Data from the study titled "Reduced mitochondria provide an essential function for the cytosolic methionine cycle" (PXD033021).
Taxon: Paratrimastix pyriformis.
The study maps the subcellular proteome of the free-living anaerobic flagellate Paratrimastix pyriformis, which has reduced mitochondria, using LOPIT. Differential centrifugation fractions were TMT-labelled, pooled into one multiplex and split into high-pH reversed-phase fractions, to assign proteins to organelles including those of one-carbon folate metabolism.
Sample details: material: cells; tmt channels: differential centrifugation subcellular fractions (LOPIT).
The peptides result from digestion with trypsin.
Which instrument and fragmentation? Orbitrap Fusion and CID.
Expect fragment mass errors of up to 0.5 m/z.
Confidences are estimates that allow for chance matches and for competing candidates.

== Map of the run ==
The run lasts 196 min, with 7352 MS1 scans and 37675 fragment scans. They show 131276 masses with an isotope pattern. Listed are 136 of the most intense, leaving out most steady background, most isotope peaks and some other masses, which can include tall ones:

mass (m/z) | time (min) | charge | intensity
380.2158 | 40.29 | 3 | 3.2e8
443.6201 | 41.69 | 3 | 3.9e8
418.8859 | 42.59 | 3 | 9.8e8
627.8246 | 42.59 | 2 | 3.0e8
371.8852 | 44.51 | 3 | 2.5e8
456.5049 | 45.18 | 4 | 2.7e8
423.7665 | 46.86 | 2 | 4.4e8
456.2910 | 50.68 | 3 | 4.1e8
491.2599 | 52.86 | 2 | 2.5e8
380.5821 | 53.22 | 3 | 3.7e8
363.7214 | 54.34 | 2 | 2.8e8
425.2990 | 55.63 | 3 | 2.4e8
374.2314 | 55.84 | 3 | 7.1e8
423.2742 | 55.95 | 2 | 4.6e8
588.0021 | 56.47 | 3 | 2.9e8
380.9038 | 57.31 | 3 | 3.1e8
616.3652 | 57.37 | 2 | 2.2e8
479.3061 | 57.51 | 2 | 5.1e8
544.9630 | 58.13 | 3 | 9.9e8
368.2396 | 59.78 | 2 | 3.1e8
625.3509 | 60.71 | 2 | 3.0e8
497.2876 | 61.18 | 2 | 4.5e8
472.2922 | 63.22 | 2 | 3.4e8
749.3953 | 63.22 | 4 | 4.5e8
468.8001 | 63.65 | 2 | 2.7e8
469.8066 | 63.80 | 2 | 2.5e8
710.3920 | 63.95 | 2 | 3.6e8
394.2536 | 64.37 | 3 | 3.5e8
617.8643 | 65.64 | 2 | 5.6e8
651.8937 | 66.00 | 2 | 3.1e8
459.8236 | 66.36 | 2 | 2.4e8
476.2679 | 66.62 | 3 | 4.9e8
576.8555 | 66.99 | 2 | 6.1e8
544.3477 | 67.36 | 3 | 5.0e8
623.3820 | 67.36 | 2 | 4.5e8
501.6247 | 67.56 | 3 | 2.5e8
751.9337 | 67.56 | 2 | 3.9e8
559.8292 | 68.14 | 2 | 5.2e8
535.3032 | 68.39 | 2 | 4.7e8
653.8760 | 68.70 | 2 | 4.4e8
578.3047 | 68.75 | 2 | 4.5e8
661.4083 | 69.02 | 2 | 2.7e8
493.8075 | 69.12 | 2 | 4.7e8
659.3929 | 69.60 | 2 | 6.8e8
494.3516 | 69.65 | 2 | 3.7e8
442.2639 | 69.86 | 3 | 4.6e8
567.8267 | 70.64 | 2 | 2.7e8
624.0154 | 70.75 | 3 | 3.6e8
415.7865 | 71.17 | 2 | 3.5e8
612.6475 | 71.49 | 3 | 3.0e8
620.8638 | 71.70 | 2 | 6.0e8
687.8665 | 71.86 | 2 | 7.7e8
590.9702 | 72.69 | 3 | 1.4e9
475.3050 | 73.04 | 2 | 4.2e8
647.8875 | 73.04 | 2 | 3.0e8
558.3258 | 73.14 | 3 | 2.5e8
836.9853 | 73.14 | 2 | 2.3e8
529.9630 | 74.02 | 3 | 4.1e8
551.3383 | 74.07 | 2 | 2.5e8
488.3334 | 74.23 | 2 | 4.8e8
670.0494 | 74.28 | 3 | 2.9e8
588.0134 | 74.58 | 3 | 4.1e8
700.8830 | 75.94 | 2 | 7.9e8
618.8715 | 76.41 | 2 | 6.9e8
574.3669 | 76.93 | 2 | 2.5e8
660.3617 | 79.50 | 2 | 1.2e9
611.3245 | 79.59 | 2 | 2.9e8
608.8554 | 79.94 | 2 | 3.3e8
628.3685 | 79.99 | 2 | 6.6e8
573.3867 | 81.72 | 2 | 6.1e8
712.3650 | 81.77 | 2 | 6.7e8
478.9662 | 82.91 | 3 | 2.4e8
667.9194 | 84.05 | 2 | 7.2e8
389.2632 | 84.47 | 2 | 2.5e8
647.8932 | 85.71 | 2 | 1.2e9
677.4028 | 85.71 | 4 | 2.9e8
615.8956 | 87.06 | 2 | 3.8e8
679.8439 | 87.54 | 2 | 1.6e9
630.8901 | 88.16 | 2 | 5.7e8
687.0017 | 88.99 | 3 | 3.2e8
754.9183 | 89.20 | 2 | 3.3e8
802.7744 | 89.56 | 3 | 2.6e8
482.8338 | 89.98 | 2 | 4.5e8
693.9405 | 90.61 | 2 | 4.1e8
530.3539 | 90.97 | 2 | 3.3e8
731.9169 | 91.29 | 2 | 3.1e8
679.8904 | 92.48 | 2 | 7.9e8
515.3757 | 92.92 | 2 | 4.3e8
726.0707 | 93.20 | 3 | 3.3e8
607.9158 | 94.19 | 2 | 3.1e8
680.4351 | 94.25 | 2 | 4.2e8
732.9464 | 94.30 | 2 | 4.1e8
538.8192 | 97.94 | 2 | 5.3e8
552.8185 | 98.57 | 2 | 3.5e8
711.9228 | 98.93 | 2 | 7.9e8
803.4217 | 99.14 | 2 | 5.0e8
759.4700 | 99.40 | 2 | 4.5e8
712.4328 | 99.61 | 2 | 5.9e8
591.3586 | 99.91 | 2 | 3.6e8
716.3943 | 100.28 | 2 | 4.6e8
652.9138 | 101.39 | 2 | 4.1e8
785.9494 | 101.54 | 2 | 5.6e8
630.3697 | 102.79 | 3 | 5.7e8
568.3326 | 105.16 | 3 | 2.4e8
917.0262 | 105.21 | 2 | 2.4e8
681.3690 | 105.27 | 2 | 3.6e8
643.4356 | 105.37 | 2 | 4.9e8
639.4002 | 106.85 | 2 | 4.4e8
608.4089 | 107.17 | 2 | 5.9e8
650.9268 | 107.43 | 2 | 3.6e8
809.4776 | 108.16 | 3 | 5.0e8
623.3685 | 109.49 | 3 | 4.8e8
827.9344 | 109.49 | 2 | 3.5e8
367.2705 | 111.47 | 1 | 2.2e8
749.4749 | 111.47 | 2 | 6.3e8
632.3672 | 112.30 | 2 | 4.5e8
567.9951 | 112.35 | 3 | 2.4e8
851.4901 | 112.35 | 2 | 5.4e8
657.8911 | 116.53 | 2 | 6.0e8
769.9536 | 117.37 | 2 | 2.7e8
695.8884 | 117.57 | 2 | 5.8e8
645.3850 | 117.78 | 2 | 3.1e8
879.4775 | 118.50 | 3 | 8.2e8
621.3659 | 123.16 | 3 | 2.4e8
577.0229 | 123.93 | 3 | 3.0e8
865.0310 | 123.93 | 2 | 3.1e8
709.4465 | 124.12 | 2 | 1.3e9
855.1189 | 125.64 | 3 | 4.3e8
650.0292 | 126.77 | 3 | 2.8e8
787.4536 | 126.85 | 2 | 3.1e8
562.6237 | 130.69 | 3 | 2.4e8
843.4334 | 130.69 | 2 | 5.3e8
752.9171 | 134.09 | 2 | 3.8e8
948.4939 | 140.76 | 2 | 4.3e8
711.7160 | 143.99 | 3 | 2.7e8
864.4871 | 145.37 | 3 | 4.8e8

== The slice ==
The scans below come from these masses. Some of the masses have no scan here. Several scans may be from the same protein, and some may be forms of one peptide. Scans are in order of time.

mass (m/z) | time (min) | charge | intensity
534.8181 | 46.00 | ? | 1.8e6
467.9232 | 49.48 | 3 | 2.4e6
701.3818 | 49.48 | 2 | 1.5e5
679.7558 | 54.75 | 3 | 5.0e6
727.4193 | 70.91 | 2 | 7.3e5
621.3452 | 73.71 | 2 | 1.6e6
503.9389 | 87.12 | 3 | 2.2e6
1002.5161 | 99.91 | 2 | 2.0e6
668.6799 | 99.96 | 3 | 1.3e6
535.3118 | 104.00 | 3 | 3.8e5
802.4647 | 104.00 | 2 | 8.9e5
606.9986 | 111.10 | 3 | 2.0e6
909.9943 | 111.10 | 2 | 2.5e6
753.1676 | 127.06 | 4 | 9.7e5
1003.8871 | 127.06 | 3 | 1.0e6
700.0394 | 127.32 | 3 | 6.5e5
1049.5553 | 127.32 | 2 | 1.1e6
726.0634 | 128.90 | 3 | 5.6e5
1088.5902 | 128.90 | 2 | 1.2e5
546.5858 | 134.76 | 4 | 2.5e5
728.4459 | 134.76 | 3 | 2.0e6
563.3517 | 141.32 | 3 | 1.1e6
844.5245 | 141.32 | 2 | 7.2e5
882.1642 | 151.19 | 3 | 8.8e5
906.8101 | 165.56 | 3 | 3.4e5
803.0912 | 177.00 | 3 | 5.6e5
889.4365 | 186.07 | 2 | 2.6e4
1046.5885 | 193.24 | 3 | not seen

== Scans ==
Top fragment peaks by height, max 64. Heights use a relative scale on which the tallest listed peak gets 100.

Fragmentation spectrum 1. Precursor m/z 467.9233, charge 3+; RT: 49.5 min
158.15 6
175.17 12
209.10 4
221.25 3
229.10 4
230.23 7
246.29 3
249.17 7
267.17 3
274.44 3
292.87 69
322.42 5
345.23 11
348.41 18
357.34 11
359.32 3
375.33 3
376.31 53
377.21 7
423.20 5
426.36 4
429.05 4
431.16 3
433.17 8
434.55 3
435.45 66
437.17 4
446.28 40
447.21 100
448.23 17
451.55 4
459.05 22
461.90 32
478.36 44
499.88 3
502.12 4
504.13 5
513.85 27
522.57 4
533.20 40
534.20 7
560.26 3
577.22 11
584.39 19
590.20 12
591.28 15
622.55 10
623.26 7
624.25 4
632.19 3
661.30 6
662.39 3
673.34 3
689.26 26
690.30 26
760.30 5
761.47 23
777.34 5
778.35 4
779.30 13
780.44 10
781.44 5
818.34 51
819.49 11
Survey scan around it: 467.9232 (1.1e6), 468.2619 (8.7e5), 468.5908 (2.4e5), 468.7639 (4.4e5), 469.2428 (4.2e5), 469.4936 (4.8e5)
Peptide: [+229.1629]-GMDGVEHAK[+229.1629] (prob. 0.99)
Protein: Mannosyl-oligosaccharide glucosidase (PAPYR_18, A0ABQ8UWK2)
Identified fragments: 292.87 y3++; 345.23 b5++; 348.41 y4-H2O++; 357.34 y4++; 376.31 y1+; 377.21 y1+ iso1; 435.45 y6++; 447.21 y2+; 448.23 y2+ iso1; 461.90 parent-H2O+++; 478.36 b7++; 513.85 b8++; 533.20 b3+; 534.20 b3+ iso1; 584.39 y3+; 590.20 b4+; 689.26 b5+; 818.34 b6+; 819.49 b6+ iso1

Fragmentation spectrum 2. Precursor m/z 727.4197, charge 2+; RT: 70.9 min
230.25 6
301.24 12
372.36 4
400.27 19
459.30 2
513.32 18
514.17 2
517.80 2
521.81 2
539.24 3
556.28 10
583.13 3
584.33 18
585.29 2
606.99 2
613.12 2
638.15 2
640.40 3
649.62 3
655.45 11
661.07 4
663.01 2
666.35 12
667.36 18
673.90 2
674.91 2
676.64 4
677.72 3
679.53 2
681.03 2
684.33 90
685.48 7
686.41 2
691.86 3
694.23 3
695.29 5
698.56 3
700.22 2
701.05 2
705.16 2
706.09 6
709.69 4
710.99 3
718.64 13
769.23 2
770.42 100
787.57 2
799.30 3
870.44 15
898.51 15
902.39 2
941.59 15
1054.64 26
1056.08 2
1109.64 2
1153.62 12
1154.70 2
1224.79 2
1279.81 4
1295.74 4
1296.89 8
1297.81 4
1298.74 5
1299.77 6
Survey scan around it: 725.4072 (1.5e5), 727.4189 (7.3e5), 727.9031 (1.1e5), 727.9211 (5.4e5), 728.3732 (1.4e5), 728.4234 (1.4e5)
Peptide: [+229.1629]-AVLAADQPGGVAR (prob. 0.99)
Protein: ZFYVE26-like TPR repeats domain-containing protein (PAPYR_4947, A0ABQ8UIU8)
Identified fragments: 301.24 b1+; 372.36 a2+; 400.27 b2+; 459.30 y5+; 513.32 b3+; 514.17 b3+ iso1; 539.24 y6-NH3+; 556.28 y6+; 584.33 b4+; 585.29 b4+ iso1; 655.45 b5+; 666.35 y7-H2O+; 667.36 y7-NH3+; 684.33 y7+; 685.48 y7+ iso1; 718.64 parent-H2O++; 770.42 b6+; 799.30 y8+; 870.44 y9+; 898.51 b7+; 941.59 y10+; 1054.64 y11+; 1109.64 b10+; 1153.62 y12+; 1154.70 y12+ iso1; 1279.81 b12+

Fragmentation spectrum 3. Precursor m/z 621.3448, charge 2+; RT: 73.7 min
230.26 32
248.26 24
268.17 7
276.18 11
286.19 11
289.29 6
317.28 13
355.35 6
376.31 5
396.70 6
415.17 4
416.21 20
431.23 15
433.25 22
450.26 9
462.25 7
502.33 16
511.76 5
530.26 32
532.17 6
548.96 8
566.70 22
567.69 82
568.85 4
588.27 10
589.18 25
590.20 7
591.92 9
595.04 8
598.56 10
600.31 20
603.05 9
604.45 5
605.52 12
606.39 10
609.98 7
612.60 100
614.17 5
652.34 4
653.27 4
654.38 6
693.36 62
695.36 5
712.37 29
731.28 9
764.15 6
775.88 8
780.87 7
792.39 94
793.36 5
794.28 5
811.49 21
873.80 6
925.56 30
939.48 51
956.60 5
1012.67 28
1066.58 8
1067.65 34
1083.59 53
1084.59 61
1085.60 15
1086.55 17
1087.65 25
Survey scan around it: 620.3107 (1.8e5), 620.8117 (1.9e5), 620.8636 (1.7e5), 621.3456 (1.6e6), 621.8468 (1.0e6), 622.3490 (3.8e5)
Peptide: [+229.1629]-SNVYVFQR (prob. 0.99)
Protein: Mannosyl-oligosaccharide glucosidase (PAPYR_18, A0ABQ8UWK2)
Identified fragments: 286.19 y2-NH3+; 289.29 a1+; 317.28 b1+; 431.23 b2+; 433.25 y3-NH3+; 450.26 y3+; 502.33 a3+; 530.26 b3+; 612.60 parent-H2O++; 693.36 b4+; 695.36 y5-NH3+; 712.37 y5+; 792.39 b5+; 793.36 b5+ iso1; 811.49 y6+; 925.56 y7+; 939.48 b6+; 1067.65 b7+

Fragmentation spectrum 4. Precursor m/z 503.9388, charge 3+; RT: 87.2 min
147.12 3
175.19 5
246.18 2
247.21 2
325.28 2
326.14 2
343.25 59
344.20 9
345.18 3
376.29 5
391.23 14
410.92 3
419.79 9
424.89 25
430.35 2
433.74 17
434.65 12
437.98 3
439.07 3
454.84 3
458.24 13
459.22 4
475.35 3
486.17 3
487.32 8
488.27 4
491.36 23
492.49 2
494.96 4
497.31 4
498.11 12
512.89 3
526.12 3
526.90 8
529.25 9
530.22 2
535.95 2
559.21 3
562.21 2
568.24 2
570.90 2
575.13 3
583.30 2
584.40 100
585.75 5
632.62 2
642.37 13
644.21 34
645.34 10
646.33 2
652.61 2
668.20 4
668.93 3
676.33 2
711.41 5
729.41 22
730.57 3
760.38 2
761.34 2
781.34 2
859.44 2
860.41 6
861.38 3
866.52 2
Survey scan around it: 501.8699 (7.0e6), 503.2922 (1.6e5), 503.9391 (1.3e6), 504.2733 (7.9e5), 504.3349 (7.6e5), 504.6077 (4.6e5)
Peptide: [+229.1629]-DLALSHWDPAR (prob. 0.99)
Protein: Mannosyl-oligosaccharide glucosidase (PAPYR_18, A0ABQ8UWK2)
Identified fragments: 175.19 y1+; 246.18 y2+; 343.25 y3+; 391.23 y6++; 424.89 b6-H2O++; 430.35 a2+; 433.74 b6++; 458.24 y4+ or b2+; 491.36 y8++; 498.11 parent-H2O+++; 529.25 b3+; 530.22 b3+ iso1; 584.40 b8++; 642.37 b4+; 644.21 y5+; 645.34 y5+ iso1; 711.41 b5-H2O+; 729.41 b5+; 730.57 b5+ iso1; 781.34 y6+

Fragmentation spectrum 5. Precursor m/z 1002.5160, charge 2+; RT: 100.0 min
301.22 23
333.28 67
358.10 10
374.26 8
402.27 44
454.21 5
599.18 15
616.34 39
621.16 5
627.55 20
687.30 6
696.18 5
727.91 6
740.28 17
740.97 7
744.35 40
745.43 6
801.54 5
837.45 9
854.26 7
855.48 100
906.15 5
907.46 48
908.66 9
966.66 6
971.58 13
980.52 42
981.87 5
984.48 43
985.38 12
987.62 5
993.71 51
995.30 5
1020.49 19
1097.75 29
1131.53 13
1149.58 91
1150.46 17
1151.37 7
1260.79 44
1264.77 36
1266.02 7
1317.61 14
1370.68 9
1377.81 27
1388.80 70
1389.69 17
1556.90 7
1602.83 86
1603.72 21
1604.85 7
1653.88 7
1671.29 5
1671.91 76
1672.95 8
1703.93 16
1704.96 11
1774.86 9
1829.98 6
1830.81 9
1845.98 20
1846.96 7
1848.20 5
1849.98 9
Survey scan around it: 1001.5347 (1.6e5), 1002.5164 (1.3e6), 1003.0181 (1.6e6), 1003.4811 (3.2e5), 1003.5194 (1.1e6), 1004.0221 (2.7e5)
Peptide: [+229.1629]-ATPQLDEIYGAPADTGR (prob. 0.99)
Protein: Mannosyl-oligosaccharide glucosidase (PAPYR_18, A0ABQ8UWK2)
Identified fragments: 301.22 b1+; 333.28 y3+; 374.26 a2+; 402.27 b2+; 454.21 y9++; 599.18 y6-NH3+ or a4+; 616.34 y6+; 627.55 b4+; 687.30 y7+; 740.28 b5+; 744.35 y8+; 745.43 y8+ iso1; 837.45 b6-H2O+; 855.48 b6+; 907.46 y9+; 908.66 y9+ iso1; 966.66 b7-H2O+; 984.48 b7+; 985.38 b7+ iso1; 993.71 parent-H2O++; 1020.49 y10+; 1097.75 b8+; 1131.53 y11-H2O+; 1149.58 y11+; 1150.46 y11+ iso1; 1260.79 b9+; 1264.77 y12+; 1317.61 b10+; 1370.68 b11-H2O+; 1377.81 y13+; 1388.80 b11+; 1389.69 b11+ iso1; 1556.90 b13+; 1602.83 y15+; 1603.72 y15+ iso1; 1653.88 b14-H2O+; 1671.91 b14+; 1672.95 b14+ iso1; 1703.93 y16+; 1704.96 y16+ iso1; 1829.98 b16+; 1830.81 b16+ iso1

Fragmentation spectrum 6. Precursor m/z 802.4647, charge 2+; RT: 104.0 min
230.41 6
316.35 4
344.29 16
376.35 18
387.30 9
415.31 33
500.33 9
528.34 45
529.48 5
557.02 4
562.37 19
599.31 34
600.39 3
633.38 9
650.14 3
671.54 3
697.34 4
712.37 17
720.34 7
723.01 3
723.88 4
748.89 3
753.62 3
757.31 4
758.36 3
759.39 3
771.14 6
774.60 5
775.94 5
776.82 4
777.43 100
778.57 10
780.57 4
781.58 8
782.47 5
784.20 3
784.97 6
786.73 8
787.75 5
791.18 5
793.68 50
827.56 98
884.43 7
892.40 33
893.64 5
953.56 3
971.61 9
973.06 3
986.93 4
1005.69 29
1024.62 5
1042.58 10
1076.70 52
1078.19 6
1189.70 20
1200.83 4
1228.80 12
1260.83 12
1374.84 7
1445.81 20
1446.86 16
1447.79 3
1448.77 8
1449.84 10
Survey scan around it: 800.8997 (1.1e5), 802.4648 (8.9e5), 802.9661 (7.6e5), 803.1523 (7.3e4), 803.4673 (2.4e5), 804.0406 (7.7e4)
Peptide: [+229.1629]-NAIALDGSAWK[+229.1629] (prob. 0.99)
Protein: Ammonium transporter Rh type B-B (PAPYR_2032, A0ABQ8UTR1)
Identified fragments: 316.35 a1+; 344.29 b1+; 376.35 y1+; 387.30 a2+; 415.31 b2+; 500.33 a3+; 528.34 b3+; 529.48 b3+ iso1; 562.37 y2+; 599.31 b4+; 600.39 b4+ iso1; 633.38 y3+; 712.37 b5+; 720.34 y4+; 759.39 y5-H2O+; 777.43 y5+; 778.57 y5+ iso1; 793.68 parent-H2O++; 827.56 b6+; 884.43 b7+; 892.40 y6+; 953.56 b8-H2O+; 971.61 b8+; 1005.69 y7+; 1024.62 b9-H2O+; 1042.58 b9+; 1076.70 y8+; 1189.70 y9+; 1228.80 b10+; 1260.83 y10+

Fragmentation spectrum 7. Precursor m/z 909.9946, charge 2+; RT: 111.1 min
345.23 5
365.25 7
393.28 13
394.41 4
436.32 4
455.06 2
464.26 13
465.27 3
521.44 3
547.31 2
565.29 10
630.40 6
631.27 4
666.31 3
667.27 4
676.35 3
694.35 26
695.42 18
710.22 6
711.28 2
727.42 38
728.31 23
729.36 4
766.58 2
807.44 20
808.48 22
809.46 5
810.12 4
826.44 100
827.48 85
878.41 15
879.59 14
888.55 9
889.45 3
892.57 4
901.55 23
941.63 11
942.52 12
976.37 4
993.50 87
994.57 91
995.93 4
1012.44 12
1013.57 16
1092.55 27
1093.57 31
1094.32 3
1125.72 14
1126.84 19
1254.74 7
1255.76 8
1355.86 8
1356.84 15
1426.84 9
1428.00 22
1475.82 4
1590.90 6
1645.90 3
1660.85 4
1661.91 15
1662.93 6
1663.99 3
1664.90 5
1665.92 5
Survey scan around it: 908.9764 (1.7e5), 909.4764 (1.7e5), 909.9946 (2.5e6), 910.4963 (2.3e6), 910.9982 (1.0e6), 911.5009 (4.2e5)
Peptide: [+229.1629]-YATELADVPGVEAVR (prob. 0.99)
Protein: Mannosyl-oligosaccharide glucosidase (PAPYR_18, A0ABQ8UWK2)
Identified fragments: 345.23 y3+; 365.25 a1+; 393.28 b1+; 394.41 b1+ iso1; 436.32 a2+; 464.26 b2+; 465.27 b2+ iso1; 547.31 b3-H2O+; 565.29 b3+; 630.40 y6+; 666.31 a4+; 676.35 b4-H2O+; 694.35 b4+; 727.42 y7+; 728.31 y7+ iso1; 807.44 b5+; 808.48 y8-H2O+; 826.44 y8+; 878.41 b6+; 941.63 y9+; 993.50 b7+; 994.57 y10-H2O+; 1012.44 y10+; 1092.55 b8+; 1125.72 y11+; 1254.74 y12+; 1426.84 y14+

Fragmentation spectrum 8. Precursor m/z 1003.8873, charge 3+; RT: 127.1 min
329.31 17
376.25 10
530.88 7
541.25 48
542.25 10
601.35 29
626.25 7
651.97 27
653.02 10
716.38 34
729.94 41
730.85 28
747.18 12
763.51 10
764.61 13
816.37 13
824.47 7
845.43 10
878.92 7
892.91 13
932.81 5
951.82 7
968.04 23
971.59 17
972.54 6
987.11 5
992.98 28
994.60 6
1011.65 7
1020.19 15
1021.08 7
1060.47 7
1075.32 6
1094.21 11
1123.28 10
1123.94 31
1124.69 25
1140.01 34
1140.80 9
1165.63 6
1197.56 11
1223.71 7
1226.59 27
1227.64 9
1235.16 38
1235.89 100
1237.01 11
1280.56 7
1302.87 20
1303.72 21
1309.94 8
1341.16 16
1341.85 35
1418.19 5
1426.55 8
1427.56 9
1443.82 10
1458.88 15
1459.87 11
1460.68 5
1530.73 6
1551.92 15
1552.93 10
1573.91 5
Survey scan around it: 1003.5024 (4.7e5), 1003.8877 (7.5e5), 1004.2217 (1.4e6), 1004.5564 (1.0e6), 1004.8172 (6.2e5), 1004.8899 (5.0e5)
Peptide: [+229.1629]-VPDPSVFPASPIDGVPTK[+229.1629]PQEAFR (prob. 0.90)
Protein: Mannosyl-oligosaccharide glucosidase (PAPYR_18, A0ABQ8UWK2)
Identified fragments: 329.31 b1+; 376.25 y3-NH3+; 541.25 b3+; 542.25 b3+ iso1; 651.97 y9++; 824.47 b6+; 845.43 b15-H2O++; 892.91 y14++; 971.59 b7+ or y16++; 1020.19 y17++; 1123.28 b18-H2O++; 1226.59 b10+; 1227.64 b10+ iso1; 1235.16 y21++; 1302.87 y9+; 1303.72 y9+ iso1; 1341.16 y23++; 1418.19 b23++; 1458.88 y11+; 1459.87 y11+ iso1; 1551.92 b13+; 1552.93 b13+ iso1; 1573.91 y12+

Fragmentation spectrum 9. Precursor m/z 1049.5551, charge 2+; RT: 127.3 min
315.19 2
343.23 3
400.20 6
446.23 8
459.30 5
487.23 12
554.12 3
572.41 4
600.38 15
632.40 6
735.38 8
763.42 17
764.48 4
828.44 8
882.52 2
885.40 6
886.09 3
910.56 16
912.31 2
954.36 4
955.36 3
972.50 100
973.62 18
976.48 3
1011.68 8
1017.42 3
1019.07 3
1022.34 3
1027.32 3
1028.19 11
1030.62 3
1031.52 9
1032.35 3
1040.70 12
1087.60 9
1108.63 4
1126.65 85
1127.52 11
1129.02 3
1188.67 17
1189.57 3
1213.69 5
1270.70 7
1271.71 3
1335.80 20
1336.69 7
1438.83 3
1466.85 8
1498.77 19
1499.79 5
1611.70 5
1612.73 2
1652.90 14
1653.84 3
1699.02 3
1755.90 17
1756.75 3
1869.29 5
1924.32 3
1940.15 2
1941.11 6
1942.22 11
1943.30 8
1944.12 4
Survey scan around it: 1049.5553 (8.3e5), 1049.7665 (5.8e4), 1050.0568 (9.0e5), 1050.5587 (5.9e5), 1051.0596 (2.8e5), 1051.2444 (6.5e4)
Peptide: [+229.1629]-LGSLYFTDSGPVGETGLR (prob. 0.99)
Protein: Lactonase drp35 (PAPYR_3758, A0ABQ8UNK1)
Identified fragments: 315.19 a1+; 343.23 b1+; 400.20 b2+; 446.23 y4+; 459.30 a3+; 487.23 b3+ or y10++; 572.41 a4+; 600.38 b4+; 632.40 y6+; 763.42 b5+; 764.48 b5+ iso1; 828.44 y8+; 882.52 a6+; 885.40 y9+; 910.56 b6+; 972.50 y10+; 973.62 y10+ iso1; 1011.68 b7+; 1040.70 parent-H2O++; 1087.60 y11+; 1108.63 b8-H2O+; 1126.65 b8+; 1127.52 b8+ iso1; 1188.67 y12+; 1189.57 y12+ iso1; 1213.69 b9+; 1270.70 b10+; 1271.71 b10+ iso1; 1335.80 y13+; 1336.69 y13+ iso1; 1438.83 a12+; 1466.85 b12+; 1498.77 y14+; 1499.79 y14+ iso1; 1611.70 y15+; 1612.73 y15+ iso1; 1652.90 b14+; 1653.84 b14+ iso1; 1699.02 y16+; 1755.90 y17+; 1756.75 y17+ iso1

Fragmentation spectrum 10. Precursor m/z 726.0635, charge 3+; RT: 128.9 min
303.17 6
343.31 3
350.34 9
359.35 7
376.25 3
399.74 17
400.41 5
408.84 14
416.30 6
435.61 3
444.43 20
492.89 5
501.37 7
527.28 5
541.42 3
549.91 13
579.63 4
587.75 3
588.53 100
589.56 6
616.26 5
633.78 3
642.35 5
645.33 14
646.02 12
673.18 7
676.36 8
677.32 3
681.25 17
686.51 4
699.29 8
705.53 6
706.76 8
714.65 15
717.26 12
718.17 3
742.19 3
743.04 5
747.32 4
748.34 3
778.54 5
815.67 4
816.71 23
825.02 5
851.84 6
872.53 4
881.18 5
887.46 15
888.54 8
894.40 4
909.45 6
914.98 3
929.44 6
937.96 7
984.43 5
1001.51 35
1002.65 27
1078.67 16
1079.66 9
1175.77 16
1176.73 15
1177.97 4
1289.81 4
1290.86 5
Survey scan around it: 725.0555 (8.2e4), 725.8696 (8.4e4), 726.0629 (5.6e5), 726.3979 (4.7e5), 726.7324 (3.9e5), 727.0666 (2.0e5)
Peptide: [+229.1629]-GQSNTVANPPSFAFLLQR (prob. 0.99)
Protein: Mannosyl-oligosaccharide glucosidase (PAPYR_18, A0ABQ8UWK2)
Identified fragments: 303.17 y2+; 408.84 b6++; 416.30 y3+; 444.43 b7++; 549.91 b9++; 588.53 y10++; 616.26 b4+; 645.33 y11++; 676.36 y5+; 677.32 y5+ iso1; 681.25 y12++; 699.29 b5-H2O+; 717.26 b5+; 718.17 b5+ iso1; 747.32 y6+; 887.46 b7+; 888.54 b7+ iso1; 894.40 y7+; 1001.51 b8+ or b17++; 1078.67 y9+; 1079.66 y9+ iso1; 1175.77 y10+; 1176.73 y10+ iso1; 1289.81 y11+

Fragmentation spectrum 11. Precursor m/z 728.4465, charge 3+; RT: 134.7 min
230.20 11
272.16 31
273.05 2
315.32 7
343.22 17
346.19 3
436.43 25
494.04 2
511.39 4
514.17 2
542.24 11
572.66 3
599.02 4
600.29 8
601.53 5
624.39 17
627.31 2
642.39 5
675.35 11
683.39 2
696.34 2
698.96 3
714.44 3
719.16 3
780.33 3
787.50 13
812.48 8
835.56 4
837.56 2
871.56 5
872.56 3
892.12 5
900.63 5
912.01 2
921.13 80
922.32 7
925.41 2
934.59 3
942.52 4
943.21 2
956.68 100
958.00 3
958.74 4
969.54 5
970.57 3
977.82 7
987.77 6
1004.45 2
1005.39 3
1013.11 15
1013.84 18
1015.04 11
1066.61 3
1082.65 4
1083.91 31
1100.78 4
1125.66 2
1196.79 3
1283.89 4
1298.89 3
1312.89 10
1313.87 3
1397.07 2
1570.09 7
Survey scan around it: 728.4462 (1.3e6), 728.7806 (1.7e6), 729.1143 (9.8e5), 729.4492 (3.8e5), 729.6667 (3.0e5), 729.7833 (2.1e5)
Peptide: [+229.1629]-LPALYLSLPDK[+229.1629]IEPR (prob. 0.99)
Protein: Mannosyl-oligosaccharide glucosidase (PAPYR_18, A0ABQ8UWK2)
Identified fragments: 272.16 y2+; 315.32 a1+; 343.22 b1+; 436.43 y5++; 511.39 b3+; 514.17 y4+; 542.24 y7++ or b8-H2O++; 599.02 y8++; 624.39 b4+; 642.39 y9++; 698.96 y10++; 787.50 b5+; 835.56 b11++; 871.56 y5+; 892.12 b12++; 900.63 b6+; 921.13 y14++; 956.68 b13++; 987.77 b7+; 1005.39 b14++; 1066.61 y7-NH3+; 1082.65 b8-H2O+; 1083.91 y7+; 1100.78 b8+; 1196.79 y8+; 1283.89 y9+; 1312.89 b10+; 1313.87 b10+ iso1

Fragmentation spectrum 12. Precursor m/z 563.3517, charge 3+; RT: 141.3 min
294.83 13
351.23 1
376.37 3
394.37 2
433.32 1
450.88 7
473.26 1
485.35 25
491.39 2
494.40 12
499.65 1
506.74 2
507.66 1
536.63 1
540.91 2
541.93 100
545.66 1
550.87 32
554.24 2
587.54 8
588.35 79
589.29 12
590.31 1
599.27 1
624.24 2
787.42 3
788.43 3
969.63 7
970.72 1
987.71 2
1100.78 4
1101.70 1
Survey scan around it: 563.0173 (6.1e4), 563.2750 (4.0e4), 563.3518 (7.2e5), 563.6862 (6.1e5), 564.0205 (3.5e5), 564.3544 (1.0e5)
Relative to scan 11, this peptide measures about 495.28 Da lighter. Shared peaks include scan 11's b4+, b5+, b7+ and b8+. Moved by the same mass: scan 11's y5+ to 376.37 (y1+ here), y7+ to 588.35 (y3+ here).
Peptide: [+229.1629]-LPALYLSLPDK[+229.1629] (prob. 0.99)
Protein: Mannosyl-oligosaccharide glucosidase (PAPYR_18, A0ABQ8UWK2)
Identified fragments: 294.83 y3++; 376.37 y1+; 394.37 b5++; 450.88 b6++; 485.35 b7-H2O++; 494.40 b7++; 541.93 b8-H2O++; 550.87 b8++; 588.35 y3+; 589.29 y3+ iso1; 624.24 b4+; 787.42 b5+; 969.63 b7-H2O+; 970.72 b7-H2O+ iso1; 987.71 b7+; 1100.78 b8+; 1101.70 b8+ iso1

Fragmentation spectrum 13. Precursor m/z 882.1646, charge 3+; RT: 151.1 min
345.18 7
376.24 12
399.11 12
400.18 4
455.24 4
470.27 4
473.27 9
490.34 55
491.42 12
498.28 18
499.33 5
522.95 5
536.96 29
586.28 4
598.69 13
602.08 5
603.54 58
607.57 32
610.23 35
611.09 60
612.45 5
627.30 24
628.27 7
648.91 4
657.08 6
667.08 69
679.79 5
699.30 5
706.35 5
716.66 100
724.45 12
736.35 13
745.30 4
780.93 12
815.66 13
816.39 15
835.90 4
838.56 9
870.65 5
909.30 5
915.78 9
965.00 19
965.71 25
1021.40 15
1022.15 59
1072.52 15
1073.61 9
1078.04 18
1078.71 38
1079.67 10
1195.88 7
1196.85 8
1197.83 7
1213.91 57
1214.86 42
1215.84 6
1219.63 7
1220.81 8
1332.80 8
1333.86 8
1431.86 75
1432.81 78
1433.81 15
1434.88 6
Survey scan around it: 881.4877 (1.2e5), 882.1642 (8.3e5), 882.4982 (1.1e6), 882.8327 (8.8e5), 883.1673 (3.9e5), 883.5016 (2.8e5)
Peptide: unknown

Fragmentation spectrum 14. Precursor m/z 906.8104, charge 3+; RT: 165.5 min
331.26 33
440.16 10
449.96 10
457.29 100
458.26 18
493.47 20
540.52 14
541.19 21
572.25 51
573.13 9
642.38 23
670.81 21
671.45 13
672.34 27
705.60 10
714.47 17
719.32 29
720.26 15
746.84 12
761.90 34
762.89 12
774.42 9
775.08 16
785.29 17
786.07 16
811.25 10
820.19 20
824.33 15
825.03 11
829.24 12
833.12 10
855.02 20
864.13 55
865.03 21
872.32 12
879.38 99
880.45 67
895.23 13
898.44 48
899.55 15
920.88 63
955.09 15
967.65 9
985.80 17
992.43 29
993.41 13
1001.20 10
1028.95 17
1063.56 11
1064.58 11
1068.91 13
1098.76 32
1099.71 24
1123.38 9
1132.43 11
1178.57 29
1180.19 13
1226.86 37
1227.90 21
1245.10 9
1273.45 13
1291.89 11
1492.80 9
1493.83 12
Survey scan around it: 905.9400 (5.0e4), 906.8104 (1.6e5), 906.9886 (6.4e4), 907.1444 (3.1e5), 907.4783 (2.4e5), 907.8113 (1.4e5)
Peptide: [+229.1629]-TPPFLLSIQGGSLDALC[+57.0215]FDPQGR (prob. 0.99)
Protein: THO complex subunit 3 (PAPYR_6335, A0ABQ8UFN9)
Identified fragments: 331.26 b1+; 440.16 y7++ or y4-NH3+; 457.29 y4+; 458.26 y4+ iso1; 572.25 y5+; 573.13 y5+ iso1; 670.81 b11++; 672.34 b4+; 705.60 b12-H2O++; 714.47 b12++; 719.32 y6+; 720.26 y6+ iso1; 746.84 y14++; 761.90 b13-H2O++; 855.02 b15-H2O++; 864.13 b15++; 879.38 y7+; 880.45 y7+ iso1; 898.44 b6+; 899.55 b6+ iso1; 920.88 b16++; 967.65 y18++ or b7-H2O+; 992.43 y8+; 993.41 y8+ iso1; 1063.56 y9+; 1098.76 b8+; 1099.71 b8+ iso1; 1178.57 y10+; 1180.19 b20++; 1226.86 b9+; 1227.90 b9+ iso1; 1492.80 y14+

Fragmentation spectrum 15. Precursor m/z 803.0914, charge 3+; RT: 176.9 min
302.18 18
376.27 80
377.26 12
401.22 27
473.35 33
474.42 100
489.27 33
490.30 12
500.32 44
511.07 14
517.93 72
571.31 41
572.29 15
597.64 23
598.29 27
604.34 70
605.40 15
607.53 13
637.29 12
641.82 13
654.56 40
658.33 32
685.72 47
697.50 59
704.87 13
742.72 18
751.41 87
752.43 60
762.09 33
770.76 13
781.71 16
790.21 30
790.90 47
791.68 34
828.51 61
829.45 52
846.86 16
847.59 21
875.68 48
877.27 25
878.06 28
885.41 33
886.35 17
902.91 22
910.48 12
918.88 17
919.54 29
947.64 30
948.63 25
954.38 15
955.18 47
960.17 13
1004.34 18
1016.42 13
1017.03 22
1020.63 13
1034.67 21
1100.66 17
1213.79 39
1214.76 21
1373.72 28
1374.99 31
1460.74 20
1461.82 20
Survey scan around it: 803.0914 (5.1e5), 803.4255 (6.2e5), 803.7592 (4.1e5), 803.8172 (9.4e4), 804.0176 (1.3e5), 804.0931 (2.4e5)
Peptide: [+42.0106]-MQVVASGLGSQIC[+57.0215]SPVFDLK[+229.1629] (prob. 0.99)
Protein: Lactonase drp35 (PAPYR_3758, A0ABQ8UNK1)
Identified fragments: 302.18 b2+; 376.27 y1+; 377.26 y1+ iso1; 401.22 b3+; 474.42 y6++; 489.27 y2+; 490.30 y2+ iso1; 500.32 b4+; 517.93 y7++; 571.31 b5+; 572.29 b5+ iso1; 598.29 b12-H2O++ or y8++; 604.34 y3+; 605.40 y3+ iso1; 607.53 b12++; 654.56 y9++; 658.33 b6+; 751.41 y4+; 762.09 y11++; 790.90 y12++; 828.51 b8+; 846.86 y13++; 875.68 y14++; 885.41 b9+; 886.35 b9+ iso1; 902.91 b17++; 918.88 y15++; 947.64 y6+; 954.38 y16++ or b10-H2O+; 960.17 b18++; 1004.34 y17++; 1016.42 b19++; 1034.67 y7+; 1100.66 b11+; 1373.72 b13+; 1460.74 b14+; 1461.82 b14+ iso1

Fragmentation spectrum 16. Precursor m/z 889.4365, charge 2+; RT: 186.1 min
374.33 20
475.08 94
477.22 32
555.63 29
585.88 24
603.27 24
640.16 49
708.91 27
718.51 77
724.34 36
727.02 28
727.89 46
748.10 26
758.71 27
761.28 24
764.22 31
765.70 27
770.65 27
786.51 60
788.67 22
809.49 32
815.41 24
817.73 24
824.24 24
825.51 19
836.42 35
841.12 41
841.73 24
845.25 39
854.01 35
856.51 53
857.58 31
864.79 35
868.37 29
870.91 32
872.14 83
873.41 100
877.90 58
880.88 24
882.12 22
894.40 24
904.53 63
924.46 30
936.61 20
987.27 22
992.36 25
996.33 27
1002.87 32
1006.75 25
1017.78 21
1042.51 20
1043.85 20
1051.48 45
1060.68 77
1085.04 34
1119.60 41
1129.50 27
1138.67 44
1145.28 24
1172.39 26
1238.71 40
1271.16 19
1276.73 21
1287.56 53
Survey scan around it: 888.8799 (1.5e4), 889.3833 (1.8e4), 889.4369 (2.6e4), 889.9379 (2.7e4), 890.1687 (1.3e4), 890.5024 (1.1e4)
Peptide: [+42.0106]-SDTFFSFWNLDK[+229.1629] (prob. 0.65)
Protein: Uncharacterized protein (PAPYR_10760, A0ABQ8U564), if the peptide is right
Identified fragments: 640.16 b5+; 718.51 y4+; 904.53 y5+; 1042.51 b8-H2O+; 1051.48 y6+; 1138.67 y7+; 1287.56 b10+

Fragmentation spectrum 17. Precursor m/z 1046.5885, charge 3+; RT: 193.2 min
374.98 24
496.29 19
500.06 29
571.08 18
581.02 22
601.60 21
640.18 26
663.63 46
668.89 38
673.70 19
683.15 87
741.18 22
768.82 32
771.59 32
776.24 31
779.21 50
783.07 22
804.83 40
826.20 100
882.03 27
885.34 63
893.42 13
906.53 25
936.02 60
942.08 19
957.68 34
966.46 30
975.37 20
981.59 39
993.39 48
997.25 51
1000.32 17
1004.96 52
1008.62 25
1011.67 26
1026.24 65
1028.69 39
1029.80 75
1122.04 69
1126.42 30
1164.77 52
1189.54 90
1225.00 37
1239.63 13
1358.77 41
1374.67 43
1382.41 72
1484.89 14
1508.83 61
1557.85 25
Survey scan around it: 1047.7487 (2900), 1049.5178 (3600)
Peptide: no confident match

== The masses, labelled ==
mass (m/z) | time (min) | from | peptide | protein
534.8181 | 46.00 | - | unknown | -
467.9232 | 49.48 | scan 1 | [+229.1629]-GMDGVEHAK[+229.1629] | Mannosyl-oligosaccharide glucosidase (A0ABQ8UWK2)
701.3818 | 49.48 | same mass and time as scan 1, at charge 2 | [+229.1629]-GMDGVEHAK[+229.1629] | Mannosyl-oligosaccharide glucosidase (A0ABQ8UWK2)
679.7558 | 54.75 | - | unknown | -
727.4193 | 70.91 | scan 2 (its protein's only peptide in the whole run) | [+229.1629]-AVLAADQPGGVAR | ZFYVE26-like TPR repeats domain-containing protein (A0ABQ8UIU8) (rests on one peptide)
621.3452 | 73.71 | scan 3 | [+229.1629]-SNVYVFQR | Mannosyl-oligosaccharide glucosidase (A0ABQ8UWK2)
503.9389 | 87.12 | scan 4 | [+229.1629]-DLALSHWDPAR | Mannosyl-oligosaccharide glucosidase (A0ABQ8UWK2)
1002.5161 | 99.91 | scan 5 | [+229.1629]-ATPQLDEIYGAPADTGR | Mannosyl-oligosaccharide glucosidase (A0ABQ8UWK2)
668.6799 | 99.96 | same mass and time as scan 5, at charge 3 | [+229.1629]-ATPQLDEIYGAPADTGR | Mannosyl-oligosaccharide glucosidase (A0ABQ8UWK2)
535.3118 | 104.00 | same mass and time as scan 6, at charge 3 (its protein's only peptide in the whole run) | [+229.1629]-NAIALDGSAWK[+229.1629] | Ammonium transporter Rh type B-B (A0ABQ8UTR1) (rests on one peptide)
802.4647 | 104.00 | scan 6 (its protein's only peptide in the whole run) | [+229.1629]-NAIALDGSAWK[+229.1629] | Ammonium transporter Rh type B-B (A0ABQ8UTR1) (rests on one peptide)
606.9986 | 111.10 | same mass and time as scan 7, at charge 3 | [+229.1629]-YATELADVPGVEAVR | Mannosyl-oligosaccharide glucosidase (A0ABQ8UWK2)
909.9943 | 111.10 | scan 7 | [+229.1629]-YATELADVPGVEAVR | Mannosyl-oligosaccharide glucosidase (A0ABQ8UWK2)
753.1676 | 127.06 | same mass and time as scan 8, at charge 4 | [+229.1629]-VPDPSVFPASPIDGVPTK[+229.1629]PQEAFR | Mannosyl-oligosaccharide glucosidase (A0ABQ8UWK2)
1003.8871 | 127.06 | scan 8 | [+229.1629]-VPDPSVFPASPIDGVPTK[+229.1629]PQEAFR | Mannosyl-oligosaccharide glucosidase (A0ABQ8UWK2)
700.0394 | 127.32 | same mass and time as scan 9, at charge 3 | [+229.1629]-LGSLYFTDSGPVGETGLR | Lactonase drp35 (A0ABQ8UNK1)
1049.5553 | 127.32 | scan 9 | [+229.1629]-LGSLYFTDSGPVGETGLR | Lactonase drp35 (A0ABQ8UNK1)
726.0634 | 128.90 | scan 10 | [+229.1629]-GQSNTVANPPSFAFLLQR | Mannosyl-oligosaccharide glucosidase (A0ABQ8UWK2)
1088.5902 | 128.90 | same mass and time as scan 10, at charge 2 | [+229.1629]-GQSNTVANPPSFAFLLQR | Mannosyl-oligosaccharide glucosidase (A0ABQ8UWK2)
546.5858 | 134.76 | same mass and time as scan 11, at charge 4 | [+229.1629]-LPALYLSLPDK[+229.1629]IEPR | Mannosyl-oligosaccharide glucosidase (A0ABQ8UWK2)
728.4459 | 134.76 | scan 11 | [+229.1629]-LPALYLSLPDK[+229.1629]IEPR | Mannosyl-oligosaccharide glucosidase (A0ABQ8UWK2)
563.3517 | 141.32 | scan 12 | [+229.1629]-LPALYLSLPDK[+229.1629] | Mannosyl-oligosaccharide glucosidase (A0ABQ8UWK2)
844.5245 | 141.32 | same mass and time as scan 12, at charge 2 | [+229.1629]-LPALYLSLPDK[+229.1629] | Mannosyl-oligosaccharide glucosidase (A0ABQ8UWK2)
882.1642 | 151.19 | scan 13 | unknown | -
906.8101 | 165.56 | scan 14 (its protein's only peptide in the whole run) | [+229.1629]-TPPFLLSIQGGSLDALC[+57.0215]FDPQGR | THO complex subunit 3 (A0ABQ8UFN9) (rests on one peptide)
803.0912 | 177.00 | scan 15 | [+42.0106]-MQVVASGLGSQIC[+57.0215]SPVFDLK[+229.1629] | Lactonase drp35 (A0ABQ8UNK1)
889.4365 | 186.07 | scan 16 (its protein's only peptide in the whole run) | [+42.0106]-SDTFFSFWNLDK[+229.1629] (uncertain) | Uncharacterized protein (A0ABQ8U564), if the peptide is right (rests on one peptide)
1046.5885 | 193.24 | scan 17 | unknown | -

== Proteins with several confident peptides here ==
- Scans 1, 3, 4, 5, 7, 8, 10, 11 and 12: 9 peptides of Mannosyl-oligosaccharide glucosidase (PAPYR_18, A0ABQ8UWK2). These scans cover residues 92-100, 153-169, 227-249, 444-461, 554-577, 648-658 and 749-763 of its 820 residues.
- Scans 9 and 15: 2 peptides of Lactonase drp35 (PAPYR_3758, A0ABQ8UNK1). These scans cover residues 1-20 and 102-119 of its 272 residues.